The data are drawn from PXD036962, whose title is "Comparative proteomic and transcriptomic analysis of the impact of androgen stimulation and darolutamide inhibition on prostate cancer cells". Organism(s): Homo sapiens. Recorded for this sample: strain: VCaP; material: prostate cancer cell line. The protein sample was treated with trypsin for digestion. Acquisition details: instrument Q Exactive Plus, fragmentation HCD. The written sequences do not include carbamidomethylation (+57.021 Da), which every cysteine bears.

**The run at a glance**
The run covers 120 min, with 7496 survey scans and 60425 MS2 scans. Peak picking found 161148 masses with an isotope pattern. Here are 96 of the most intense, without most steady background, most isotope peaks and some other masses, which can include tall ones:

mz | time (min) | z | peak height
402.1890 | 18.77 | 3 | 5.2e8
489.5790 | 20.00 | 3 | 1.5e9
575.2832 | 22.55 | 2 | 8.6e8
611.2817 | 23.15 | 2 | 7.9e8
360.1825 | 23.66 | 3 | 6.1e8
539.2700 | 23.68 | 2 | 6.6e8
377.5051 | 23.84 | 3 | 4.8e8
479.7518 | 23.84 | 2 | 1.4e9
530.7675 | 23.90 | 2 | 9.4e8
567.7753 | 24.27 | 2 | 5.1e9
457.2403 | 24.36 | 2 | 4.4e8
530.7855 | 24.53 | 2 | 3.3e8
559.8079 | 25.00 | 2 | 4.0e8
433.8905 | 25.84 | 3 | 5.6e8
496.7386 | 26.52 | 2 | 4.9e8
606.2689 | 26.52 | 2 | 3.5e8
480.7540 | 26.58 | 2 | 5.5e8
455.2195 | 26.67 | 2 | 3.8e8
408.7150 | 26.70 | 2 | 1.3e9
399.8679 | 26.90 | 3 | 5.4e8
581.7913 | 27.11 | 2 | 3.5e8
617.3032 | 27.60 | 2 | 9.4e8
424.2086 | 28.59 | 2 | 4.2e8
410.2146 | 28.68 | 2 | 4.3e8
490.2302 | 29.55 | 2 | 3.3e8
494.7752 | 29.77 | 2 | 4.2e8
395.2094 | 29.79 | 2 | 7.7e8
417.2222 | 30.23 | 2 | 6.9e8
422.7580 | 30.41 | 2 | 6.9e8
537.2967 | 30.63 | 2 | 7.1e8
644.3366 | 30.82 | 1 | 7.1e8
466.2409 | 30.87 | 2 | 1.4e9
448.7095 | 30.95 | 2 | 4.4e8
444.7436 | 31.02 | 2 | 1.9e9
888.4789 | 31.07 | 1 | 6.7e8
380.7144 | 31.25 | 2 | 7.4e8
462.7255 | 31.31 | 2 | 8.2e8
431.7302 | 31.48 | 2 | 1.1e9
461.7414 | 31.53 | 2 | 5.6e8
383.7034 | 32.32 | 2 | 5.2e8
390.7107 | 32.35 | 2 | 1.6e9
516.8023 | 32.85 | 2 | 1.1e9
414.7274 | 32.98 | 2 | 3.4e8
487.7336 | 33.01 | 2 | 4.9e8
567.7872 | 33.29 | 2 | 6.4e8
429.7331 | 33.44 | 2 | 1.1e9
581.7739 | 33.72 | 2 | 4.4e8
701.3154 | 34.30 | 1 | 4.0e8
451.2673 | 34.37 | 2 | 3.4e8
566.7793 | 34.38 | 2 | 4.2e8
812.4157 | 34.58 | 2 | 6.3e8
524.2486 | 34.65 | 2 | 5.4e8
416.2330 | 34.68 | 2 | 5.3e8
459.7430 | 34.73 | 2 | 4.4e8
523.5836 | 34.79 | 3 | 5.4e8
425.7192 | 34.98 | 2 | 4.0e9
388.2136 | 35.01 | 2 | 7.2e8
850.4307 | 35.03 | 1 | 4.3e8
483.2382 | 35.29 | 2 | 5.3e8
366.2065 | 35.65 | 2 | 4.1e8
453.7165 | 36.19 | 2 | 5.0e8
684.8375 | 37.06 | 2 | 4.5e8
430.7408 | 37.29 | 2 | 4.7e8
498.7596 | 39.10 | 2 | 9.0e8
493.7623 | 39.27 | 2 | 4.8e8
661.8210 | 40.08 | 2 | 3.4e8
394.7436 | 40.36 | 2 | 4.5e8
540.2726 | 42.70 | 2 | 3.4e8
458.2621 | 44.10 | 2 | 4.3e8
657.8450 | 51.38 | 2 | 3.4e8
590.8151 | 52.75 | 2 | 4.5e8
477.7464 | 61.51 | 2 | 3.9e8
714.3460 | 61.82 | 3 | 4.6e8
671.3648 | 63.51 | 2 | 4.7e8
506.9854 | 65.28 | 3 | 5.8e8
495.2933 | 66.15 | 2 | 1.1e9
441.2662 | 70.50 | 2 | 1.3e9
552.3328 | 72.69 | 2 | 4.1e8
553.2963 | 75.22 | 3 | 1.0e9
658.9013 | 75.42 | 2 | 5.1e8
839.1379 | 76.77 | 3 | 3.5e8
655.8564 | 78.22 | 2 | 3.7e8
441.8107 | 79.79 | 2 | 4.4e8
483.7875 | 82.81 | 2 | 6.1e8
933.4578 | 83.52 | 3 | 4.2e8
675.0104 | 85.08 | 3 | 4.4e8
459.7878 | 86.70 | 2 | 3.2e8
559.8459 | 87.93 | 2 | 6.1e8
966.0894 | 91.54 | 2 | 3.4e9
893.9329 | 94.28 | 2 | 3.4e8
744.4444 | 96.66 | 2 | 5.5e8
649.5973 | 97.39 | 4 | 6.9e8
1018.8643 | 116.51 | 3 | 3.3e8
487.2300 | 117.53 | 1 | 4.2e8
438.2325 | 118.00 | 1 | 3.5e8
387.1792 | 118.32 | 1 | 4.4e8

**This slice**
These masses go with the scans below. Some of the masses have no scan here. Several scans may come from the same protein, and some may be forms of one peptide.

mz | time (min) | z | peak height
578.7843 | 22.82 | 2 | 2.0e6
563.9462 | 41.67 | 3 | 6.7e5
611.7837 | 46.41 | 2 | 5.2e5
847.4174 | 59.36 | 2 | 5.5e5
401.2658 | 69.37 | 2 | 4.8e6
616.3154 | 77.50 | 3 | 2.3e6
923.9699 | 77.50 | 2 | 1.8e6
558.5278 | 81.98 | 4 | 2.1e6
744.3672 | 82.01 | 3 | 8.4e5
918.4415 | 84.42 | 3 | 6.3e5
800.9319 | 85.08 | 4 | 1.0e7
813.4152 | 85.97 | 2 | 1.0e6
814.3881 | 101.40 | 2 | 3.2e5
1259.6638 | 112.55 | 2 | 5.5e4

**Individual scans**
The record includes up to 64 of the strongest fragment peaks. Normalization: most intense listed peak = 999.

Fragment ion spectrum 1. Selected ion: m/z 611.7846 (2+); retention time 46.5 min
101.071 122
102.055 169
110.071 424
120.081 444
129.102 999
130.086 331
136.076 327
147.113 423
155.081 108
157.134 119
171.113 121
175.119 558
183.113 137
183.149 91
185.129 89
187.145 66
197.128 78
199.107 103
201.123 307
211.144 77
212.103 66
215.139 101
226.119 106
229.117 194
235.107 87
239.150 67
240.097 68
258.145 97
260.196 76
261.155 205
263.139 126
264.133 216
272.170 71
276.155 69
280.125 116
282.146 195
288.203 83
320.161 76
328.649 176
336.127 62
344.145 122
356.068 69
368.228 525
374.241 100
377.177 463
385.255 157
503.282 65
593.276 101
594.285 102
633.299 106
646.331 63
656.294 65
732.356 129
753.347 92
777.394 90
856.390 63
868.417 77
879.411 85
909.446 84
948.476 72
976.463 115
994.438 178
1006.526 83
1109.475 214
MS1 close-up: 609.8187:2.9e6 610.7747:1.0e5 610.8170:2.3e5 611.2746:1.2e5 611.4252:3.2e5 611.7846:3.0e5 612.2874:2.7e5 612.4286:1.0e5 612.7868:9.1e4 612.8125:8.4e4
Fragment ions: 147.113: y1, 261.155: y2, 374.241: y3, 503.282: y4, 732.356: y6, 879.411: y7, 994.438: y8, 1109.475: y9, 229.117: b2, 344.145: b3, 129.102: y1-18, 130.086: y1-17, 201.123: a2, 102.055: immonium E, 120.081: immonium F
Proposed peptides:
1. IDDFNDELNK (confidence 99%)
From: NACHT, LRR and PYD domains-containing protein 2 (NLRP2, Q9NX02)

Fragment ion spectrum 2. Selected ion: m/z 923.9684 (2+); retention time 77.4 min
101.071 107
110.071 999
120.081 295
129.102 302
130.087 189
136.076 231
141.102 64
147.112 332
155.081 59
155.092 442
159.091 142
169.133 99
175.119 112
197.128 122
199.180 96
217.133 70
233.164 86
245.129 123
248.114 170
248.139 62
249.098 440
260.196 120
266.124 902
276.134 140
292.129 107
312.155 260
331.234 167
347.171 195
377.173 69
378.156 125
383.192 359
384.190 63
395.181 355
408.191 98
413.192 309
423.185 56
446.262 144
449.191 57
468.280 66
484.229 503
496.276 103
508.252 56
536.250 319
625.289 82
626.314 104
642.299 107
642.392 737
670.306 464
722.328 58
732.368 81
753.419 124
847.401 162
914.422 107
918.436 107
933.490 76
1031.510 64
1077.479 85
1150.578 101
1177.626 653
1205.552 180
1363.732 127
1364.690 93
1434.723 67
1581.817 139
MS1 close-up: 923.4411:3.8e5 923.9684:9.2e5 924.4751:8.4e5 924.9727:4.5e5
Fragment ions: 147.112: y1, 260.196: y2, 331.234: y3, 446.262: y4, 642.392: y6, 933.490: y8, 1177.626: y10, 1434.723: y12, 1581.817: y13, 266.124: b2, 413.192: b3, 484.229: b4, 670.306: b5, 914.422: b7, 1077.479: b8, 1205.552: b9, 129.102: y1-18, 130.087: y1-17, 753.419: y7-17, 248.114: b2-18, 249.098: b2-17, 395.181: b3-18, 169.133: internal PV-28, 197.128: internal PV, 217.133: internal PF-28, 245.129: internal PF, 248.139: internal QF-28, 276.134: internal QF, 292.129: internal YQ, 312.155: internal PVD, 347.171: internal QFA, 383.192: internal PVDA, 408.191: internal PFY, 496.276: internal PVDAI, 536.250: internal PFYQ, 732.368: internal PFYQPV, 101.071: immonium Q, 110.071: immonium H, 120.081: immonium F, 136.076: immonium Y, 159.091: immonium W
Proposed peptides:
1. HQFAWPFYQPVDAIK (confidence 99%)
From: Bromodomain-containing protein 3 (BRD3, Q15059)

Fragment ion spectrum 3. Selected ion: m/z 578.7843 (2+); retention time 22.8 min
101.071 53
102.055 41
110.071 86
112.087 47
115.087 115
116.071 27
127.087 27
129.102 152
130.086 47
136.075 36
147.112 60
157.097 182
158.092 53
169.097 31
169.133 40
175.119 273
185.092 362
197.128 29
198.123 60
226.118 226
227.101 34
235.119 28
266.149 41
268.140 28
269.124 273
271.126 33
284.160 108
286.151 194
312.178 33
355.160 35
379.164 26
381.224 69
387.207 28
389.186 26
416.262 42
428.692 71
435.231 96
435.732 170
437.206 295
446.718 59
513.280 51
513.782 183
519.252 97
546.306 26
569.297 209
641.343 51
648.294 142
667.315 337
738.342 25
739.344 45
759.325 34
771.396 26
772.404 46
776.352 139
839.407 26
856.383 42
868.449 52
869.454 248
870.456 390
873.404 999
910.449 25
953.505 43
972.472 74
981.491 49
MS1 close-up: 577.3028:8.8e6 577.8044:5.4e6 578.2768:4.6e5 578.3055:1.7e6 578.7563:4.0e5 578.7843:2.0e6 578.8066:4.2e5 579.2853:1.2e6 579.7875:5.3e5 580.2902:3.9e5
Fragment ions: 175.119: y1, 519.252: y4, 648.294: y5, 776.352: y6, 873.404: y7, 437.206: y7(2+), 972.472: y8, 185.092: b2, 284.160: b3, 158.092: y1-17, 286.151: y2-18, 759.325: y6-17, 856.383: y7-17, 428.692: y7-17(2+), 266.149: b3-18, 157.097: a2, 169.133: internal PV-28, 197.128: internal PV, 198.123: internal PQ-28, 226.118: internal PQ, 355.160: internal PQE, 101.071: immonium Q, 102.055: immonium E, 112.087: immonium R-17
Proposed peptides:
1. SPVPQESQER (confidence 99%)
From: Zinc finger protein with KRAB and SCAN domains 8 (ZKSCAN8, Q15776)
Probably co-isolated: ERPPEEVAAR [z=2] - 416.262: y4, 738.342: b6, 771.396: y7, 868.449: y8

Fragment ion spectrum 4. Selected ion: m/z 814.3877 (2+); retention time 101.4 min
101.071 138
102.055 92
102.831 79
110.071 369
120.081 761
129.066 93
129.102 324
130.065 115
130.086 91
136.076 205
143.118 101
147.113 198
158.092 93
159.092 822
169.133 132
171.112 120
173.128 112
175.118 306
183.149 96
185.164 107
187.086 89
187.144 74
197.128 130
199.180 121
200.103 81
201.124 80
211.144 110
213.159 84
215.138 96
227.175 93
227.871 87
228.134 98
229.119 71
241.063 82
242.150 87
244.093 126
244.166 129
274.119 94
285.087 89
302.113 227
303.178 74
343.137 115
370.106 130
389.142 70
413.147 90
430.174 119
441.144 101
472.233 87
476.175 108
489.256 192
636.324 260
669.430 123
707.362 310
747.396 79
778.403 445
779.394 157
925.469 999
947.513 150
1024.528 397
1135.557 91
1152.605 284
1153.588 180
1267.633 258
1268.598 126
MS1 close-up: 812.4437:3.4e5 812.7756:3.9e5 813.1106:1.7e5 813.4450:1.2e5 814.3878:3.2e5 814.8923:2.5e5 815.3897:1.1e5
Fragment ions: 175.118: y1, 303.178: y2, 489.256: y3, 636.324: y4, 707.362: y5, 778.403: y6, 925.469: y7, 1024.528: y8, 1152.605: y9, 1267.633: y10, 476.175: b4, 158.092: y1-17, 472.233: y3-17, 1135.557: y9-17, 343.137: b3-18, 228.134: internal QV, 244.093: internal DQ, 274.119: internal SW, 302.113: internal WD, 389.142: internal SWD, 430.174: internal WDQ, 101.071: immonium Q, 120.081: immonium F, 159.092: immonium W
Proposed peptides:
1. SSWDQVFAAFWQR (confidence 99%)
From: PRELI domain-containing protein 1, mitochondrial (PRELID1, Q9Y255)

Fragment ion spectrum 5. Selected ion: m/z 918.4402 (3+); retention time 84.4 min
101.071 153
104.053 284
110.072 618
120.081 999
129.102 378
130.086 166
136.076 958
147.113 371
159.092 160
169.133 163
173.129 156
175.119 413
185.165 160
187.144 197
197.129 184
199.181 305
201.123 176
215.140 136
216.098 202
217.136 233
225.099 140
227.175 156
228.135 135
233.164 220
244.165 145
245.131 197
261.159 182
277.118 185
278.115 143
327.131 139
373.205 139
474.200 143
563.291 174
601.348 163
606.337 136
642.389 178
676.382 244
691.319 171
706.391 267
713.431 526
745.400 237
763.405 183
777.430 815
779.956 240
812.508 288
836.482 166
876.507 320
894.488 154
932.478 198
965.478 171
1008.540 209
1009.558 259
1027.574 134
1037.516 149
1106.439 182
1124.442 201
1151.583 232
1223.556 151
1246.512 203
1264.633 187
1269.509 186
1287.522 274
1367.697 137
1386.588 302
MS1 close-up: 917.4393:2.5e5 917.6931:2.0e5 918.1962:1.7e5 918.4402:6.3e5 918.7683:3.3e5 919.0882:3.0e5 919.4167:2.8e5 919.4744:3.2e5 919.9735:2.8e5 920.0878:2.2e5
Fragment ions: 175.119: y1, 706.391: y6, 777.430: y7, 876.507: y8, 1367.697: y12, 278.115: b2, 691.319: b5, 1124.442: b10, 1287.522: b11, 1386.588: b12, 245.131: y4-17(2+), 642.389: y6-64, 713.431: y7-64, 965.478: y18-18(2+), 1106.439: b10-18, 1269.509: b11-18, 173.129: internal TV-28, 201.123: internal TV, 216.098: internal NT, 277.118: internal FE, 104.053: immonium M, 110.072: immonium H, 120.081: immonium F, 136.076: immonium Y
Proposed peptides:
1. YNYHLDSSGSYVFENTVATVM[Oxidation]ALR (confidence 90%)
From: Alanine--tRNA ligase, cytoplasmic (AARS1, P49588)

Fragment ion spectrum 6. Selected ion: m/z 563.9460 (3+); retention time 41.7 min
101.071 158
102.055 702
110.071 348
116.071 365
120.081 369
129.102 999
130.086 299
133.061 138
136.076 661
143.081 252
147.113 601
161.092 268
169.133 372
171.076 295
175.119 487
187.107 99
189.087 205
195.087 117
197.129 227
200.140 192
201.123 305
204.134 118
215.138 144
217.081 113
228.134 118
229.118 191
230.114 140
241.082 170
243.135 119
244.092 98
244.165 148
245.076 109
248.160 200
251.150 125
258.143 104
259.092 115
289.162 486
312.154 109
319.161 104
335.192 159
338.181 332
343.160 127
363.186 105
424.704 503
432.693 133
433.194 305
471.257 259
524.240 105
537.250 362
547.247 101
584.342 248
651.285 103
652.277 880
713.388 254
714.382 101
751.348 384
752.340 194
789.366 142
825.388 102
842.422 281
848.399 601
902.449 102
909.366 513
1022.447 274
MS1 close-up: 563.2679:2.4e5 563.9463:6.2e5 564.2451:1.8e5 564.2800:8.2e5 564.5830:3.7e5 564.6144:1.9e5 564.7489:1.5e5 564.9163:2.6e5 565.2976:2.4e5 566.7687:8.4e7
Fragment ions: 147.113: y1, 248.160: y2, 335.192: y3, 537.250: y5, 652.277: y6, 751.348: y7, 848.399: y8, 424.704: y8(2+), 471.257: b4, 584.342: b5, 713.388: b6, 842.422: b7, 129.102: y1-18, 130.086: y1-17, 116.071: y2-17(2+), 433.194: y4-17, 171.076: b3-17(2+), 312.154: internal PVD, 343.160: internal NDI, 102.055: immonium E
Proposed peptides:
1. KNDILEEPVDSDSTK (confidence 99%)
From: Zinc finger protein 644 (ZNF644, Q9H582)

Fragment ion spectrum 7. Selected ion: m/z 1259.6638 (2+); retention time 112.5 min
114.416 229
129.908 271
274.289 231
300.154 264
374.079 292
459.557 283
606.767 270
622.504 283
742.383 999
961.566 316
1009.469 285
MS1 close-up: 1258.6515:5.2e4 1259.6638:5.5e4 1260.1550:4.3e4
Fragment ions: nothing assigned
Proposed peptides: none found

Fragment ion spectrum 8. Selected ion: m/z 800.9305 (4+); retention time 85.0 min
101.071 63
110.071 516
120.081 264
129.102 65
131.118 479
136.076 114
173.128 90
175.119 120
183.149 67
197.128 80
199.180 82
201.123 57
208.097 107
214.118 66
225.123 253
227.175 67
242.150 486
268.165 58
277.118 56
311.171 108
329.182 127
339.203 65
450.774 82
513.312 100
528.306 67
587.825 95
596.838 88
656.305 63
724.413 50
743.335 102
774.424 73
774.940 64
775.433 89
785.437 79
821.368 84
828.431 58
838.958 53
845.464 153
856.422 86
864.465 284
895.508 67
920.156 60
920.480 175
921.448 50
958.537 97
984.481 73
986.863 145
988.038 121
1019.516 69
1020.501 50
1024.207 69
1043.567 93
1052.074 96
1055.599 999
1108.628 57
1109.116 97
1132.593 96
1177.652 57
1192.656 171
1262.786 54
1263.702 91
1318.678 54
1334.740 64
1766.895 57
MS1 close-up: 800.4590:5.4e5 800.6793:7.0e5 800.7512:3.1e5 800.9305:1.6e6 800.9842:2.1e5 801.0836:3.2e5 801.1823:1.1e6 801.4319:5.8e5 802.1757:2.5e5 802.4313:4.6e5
Fragment ions: 175.119: y1, 513.312: y4, 774.424: y6, 845.464: y7, 958.537: y8, 1055.599: y9, 528.306: y9(2+), 1192.656: y10, 596.838: y10(2+), 1263.702: y11, 1334.740: y12, 724.413: y13(2+), 774.940: y14(2+), 838.958: y15(2+), 895.508: y16(2+), 988.038: y18(2+), 1052.074: y19(2+), 1108.628: y20(2+), 920.156: y24(3+), 986.863: y26(3+), 242.150: b2, 329.182: b3, 984.481: b8, 828.431: y7-17, 1043.567: y19-17(2+), 225.123: b2-17, 311.171: b3-18, 173.128: internal SL-28, 201.123: internal SL, 277.118: internal FE, 339.203: internal PLQ, 101.071: immonium Q, 110.071: immonium H, 120.081: immonium F, 775.433: y6 M+1
Proposed peptides:
1. LQSLFEEHLQGQLQTLAAHPIANFPLQR isolated at M+1 (confidence 85%)
From: Nucleolar protein 9 (NOP9, Q86U38)

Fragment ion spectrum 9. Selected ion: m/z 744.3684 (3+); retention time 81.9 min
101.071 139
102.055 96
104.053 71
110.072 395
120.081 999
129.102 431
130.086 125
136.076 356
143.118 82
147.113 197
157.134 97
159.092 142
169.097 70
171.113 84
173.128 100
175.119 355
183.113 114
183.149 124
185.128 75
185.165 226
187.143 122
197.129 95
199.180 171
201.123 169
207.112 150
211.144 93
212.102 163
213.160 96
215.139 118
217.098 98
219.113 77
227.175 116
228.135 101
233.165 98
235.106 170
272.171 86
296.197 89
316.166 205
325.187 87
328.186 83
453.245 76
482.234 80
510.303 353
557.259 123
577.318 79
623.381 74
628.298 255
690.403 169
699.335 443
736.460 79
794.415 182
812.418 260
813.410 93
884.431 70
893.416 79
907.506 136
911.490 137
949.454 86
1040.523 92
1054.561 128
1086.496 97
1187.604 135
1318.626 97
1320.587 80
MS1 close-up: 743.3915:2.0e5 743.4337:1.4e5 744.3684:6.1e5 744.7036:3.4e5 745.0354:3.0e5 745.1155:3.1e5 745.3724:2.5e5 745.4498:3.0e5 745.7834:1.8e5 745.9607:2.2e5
Fragment ions: 175.119: y1, 557.259: y4, 628.298: y5, 699.335: y6, 812.418: y7, 911.490: y8, 1040.523: y9, 1187.604: y10, 1318.626: y11, 949.454: y16(2+), 235.106: b2, 1320.587: b11, 217.098: b2-18, 316.166: b3-18, 207.112: a2, 157.134: internal LA-28, 185.128: internal LA, 185.165: internal VL-28, 213.160: internal VL, 228.135: internal LN, 101.071: immonium Q, 102.055: immonium E, 104.053: immonium M, 110.072: immonium H, 120.081: immonium F
Proposed peptides:
1. FSVLNSQHMFEVLAAMNHR (confidence 99%)
From: FAST kinase domain-containing protein 2, mitochondrial (FASTKD2, Q9NYY8)

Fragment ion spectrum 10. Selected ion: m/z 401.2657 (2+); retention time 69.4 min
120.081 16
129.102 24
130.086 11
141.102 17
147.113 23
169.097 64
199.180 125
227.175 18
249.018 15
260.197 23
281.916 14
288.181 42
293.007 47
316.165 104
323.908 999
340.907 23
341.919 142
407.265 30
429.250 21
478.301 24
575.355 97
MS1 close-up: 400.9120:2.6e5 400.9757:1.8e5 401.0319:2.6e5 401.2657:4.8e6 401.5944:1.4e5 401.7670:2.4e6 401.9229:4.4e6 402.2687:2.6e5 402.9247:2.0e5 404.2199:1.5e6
Fragment ions: 147.113: y1, 260.197: y2, 407.265: y3, 478.301: y4, 575.355: y5, 288.181: y5(2+), 227.175: b2, 129.102: y1-18, 130.086: y1-17, 199.180: a2, 316.165: internal PAF, 429.250: internal LPAF, 120.081: immonium F
Proposed peptides:
1. LLPAFLK (confidence 99%)
From: DNA-directed RNA polymerase III subunit RPC2 (POLR3B, Q9NW08)

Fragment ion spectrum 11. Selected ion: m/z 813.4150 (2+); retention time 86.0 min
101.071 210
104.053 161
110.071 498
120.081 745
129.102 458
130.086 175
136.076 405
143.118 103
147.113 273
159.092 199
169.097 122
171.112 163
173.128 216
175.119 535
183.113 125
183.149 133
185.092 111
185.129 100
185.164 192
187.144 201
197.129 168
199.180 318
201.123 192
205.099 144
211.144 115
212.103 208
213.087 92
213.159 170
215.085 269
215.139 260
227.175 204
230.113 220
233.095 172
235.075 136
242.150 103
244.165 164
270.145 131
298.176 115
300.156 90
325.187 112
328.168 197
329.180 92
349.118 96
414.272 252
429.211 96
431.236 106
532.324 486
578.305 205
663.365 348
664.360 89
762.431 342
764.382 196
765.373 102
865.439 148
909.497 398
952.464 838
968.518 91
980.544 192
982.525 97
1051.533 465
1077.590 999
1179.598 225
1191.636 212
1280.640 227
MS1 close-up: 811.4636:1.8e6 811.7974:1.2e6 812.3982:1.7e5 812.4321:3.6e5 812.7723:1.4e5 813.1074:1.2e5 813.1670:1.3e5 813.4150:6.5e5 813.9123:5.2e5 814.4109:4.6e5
Fragment ions: 175.119: y1, 431.236: y4, 578.305: y5, 764.382: y6, 865.439: y7, 952.464: y8, 1051.533: y9, 1179.598: y10, 1280.640: y11, 233.095: b2, 215.085: b2-18, 328.168: b3-18, 205.099: a2, 329.180: internal TQV, 101.071: immonium Q, 104.053: immonium M, 120.081: immonium F, 159.092: immonium W
Proposed peptides:
1. MTLTQVSTWFANAR (confidence 99%)
From: Iroquois-class homeodomain protein IRX-4 (IRX4, P78413) (or a close relative)
Probably co-isolated: LSSM[Oxidation]NPAFVMPFLR [z=2] - 201.123: b2, 532.324: y4, 663.365: y5, 762.431: y6, 909.497: y7, 980.544: y8, 1077.590: y9, 1191.636: y10

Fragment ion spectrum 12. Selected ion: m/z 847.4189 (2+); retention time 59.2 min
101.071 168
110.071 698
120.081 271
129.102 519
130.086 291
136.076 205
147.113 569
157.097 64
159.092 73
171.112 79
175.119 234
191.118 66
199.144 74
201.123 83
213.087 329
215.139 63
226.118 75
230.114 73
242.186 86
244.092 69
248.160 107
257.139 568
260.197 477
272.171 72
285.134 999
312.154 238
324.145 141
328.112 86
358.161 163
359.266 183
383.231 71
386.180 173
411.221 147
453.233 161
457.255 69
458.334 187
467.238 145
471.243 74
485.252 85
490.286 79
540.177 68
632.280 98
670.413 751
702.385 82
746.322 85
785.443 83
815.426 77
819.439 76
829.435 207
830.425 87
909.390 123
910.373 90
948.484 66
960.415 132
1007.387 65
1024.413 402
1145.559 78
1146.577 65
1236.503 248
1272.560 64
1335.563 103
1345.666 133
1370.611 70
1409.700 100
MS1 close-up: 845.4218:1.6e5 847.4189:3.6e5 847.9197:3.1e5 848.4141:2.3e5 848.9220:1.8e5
Fragment ions: 147.113: y1, 260.197: y2, 359.266: y3, 458.334: y4, 670.413: y6, 785.443: y7, 1409.700: y12, 285.134: b2, 386.180: b3, 485.252: b4, 632.280: b5, 746.322: b6, 909.390: b7, 1024.413: b8, 1236.503: b10, 1335.563: b11, 129.102: y1-18, 130.086: y1-17, 242.186: y2-18, 467.238: b4-18, 960.415: b8-64, 1007.387: b8-17, 257.139: a2, 457.255: a4, 199.144: internal VV, 201.123: internal TV, 213.087: internal DP, 312.154: internal PDV, 328.112: internal DPD, 411.221: internal PDVV, 540.177: internal M[Oxidation]NYD, 110.071: immonium H, 120.081: immonium F, 136.076: immonium Y
Proposed peptides:
1. HFTVM[Oxidation]NYDPDVVLK (confidence 99%)
From: Tubulin--tyrosine ligase-like protein 12 (TTLL12, Q14166)

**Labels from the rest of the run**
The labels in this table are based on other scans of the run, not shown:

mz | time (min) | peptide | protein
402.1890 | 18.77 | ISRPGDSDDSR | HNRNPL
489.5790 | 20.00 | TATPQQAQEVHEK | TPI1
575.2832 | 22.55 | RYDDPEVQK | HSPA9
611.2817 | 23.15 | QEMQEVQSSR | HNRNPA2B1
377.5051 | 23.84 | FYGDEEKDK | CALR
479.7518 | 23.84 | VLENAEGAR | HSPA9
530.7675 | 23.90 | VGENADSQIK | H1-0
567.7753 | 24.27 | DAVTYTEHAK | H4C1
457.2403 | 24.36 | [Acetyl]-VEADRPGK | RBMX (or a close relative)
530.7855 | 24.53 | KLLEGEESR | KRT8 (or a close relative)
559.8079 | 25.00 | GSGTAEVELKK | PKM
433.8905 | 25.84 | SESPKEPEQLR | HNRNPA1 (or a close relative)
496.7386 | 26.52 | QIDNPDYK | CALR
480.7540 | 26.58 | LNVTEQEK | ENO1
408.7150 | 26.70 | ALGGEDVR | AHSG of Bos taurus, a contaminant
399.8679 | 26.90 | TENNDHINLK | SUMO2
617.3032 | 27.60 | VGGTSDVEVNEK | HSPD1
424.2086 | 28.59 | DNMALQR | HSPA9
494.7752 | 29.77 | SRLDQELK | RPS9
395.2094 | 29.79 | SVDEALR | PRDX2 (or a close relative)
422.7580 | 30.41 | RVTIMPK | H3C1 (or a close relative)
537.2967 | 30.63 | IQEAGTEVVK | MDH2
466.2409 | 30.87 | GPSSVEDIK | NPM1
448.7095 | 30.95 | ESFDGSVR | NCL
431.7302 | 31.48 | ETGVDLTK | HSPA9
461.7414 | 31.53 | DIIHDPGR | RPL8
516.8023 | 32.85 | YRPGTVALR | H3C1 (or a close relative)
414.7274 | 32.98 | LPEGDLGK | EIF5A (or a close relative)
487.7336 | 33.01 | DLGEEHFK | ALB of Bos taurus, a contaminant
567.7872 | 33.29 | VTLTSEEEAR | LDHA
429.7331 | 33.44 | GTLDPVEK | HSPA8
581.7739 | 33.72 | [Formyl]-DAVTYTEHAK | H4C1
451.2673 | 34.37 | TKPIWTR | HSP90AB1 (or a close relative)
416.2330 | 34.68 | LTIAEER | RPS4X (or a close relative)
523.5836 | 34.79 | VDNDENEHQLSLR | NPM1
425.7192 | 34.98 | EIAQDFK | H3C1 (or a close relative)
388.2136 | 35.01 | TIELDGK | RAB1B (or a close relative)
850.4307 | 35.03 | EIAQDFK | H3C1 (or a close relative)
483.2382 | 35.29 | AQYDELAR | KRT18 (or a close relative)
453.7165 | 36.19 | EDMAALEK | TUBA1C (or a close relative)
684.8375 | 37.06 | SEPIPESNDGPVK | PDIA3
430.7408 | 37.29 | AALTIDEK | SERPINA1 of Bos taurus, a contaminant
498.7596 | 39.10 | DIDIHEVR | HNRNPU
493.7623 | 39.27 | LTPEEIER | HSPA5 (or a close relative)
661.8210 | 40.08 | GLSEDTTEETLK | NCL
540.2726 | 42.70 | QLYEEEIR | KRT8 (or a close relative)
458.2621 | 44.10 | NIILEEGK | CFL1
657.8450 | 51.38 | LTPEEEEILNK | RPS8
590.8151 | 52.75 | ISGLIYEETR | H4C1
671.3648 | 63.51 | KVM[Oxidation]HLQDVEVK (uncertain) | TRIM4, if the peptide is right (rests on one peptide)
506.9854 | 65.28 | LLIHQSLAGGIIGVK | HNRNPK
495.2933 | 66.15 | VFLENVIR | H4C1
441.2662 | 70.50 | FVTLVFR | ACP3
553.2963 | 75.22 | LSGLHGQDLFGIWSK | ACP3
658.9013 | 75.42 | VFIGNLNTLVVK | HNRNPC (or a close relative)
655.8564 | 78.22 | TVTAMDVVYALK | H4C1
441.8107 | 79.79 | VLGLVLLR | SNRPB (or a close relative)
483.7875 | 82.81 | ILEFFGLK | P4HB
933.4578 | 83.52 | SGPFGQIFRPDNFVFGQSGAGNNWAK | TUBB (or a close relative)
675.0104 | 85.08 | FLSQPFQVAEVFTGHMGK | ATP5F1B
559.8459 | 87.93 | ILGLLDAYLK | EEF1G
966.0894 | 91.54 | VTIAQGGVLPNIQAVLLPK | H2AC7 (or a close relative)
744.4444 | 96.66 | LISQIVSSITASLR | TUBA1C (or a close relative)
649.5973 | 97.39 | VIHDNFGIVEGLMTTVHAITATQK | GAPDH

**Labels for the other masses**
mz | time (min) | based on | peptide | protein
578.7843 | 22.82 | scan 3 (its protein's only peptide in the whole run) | SPVPQESQER | ZKSCAN8 (rests on one peptide)
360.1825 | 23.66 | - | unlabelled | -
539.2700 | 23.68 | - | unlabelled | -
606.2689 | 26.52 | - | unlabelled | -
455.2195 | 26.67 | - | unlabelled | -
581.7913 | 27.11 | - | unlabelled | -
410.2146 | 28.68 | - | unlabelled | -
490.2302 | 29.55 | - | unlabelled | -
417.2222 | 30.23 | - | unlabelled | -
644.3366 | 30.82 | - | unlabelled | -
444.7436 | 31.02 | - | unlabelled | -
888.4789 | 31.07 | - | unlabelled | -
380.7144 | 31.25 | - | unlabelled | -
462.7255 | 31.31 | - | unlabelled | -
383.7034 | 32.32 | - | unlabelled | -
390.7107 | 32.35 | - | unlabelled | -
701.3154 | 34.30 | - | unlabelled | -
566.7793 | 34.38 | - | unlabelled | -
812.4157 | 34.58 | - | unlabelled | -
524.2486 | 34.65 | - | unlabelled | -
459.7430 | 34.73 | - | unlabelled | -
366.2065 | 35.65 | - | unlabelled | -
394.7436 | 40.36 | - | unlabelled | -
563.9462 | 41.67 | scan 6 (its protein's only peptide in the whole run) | KNDILEEPVDSDSTK | ZNF644 (rests on one peptide)
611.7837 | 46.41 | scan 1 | IDDFNDELNK | NLRP2
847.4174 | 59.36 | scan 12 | HFTVM[Oxidation]NYDPDVVLK | TTLL12
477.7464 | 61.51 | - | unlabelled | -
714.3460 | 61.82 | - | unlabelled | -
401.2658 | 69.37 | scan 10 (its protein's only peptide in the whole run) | LLPAFLK | POLR3B (rests on one peptide)
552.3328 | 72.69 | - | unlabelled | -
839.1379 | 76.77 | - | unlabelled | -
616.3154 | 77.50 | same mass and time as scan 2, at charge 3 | HQFAWPFYQPVDAIK | BRD3
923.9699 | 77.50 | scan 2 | HQFAWPFYQPVDAIK | BRD3
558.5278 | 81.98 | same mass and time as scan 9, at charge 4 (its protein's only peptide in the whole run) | FSVLNSQHMFEVLAAMNHR | FASTKD2 (rests on one peptide)
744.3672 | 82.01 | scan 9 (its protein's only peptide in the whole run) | FSVLNSQHMFEVLAAMNHR | FASTKD2 (rests on one peptide)
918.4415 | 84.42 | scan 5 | YNYHLDSSGSYVFENTVATVM[Oxidation]ALR | AARS1
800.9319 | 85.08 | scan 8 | LQSLFEEHLQGQLQTLAAHPIANFPLQR isolated at M+1 | NOP9
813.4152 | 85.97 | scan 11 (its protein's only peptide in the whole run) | MTLTQVSTWFANAR | IRX4 (or a close relative) (rests on one peptide)
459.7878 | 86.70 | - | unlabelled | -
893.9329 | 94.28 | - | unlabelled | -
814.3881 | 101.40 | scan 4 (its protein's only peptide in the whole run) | SSWDQVFAAFWQR | PRELID1 (rests on one peptide)
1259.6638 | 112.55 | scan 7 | unlabelled | -
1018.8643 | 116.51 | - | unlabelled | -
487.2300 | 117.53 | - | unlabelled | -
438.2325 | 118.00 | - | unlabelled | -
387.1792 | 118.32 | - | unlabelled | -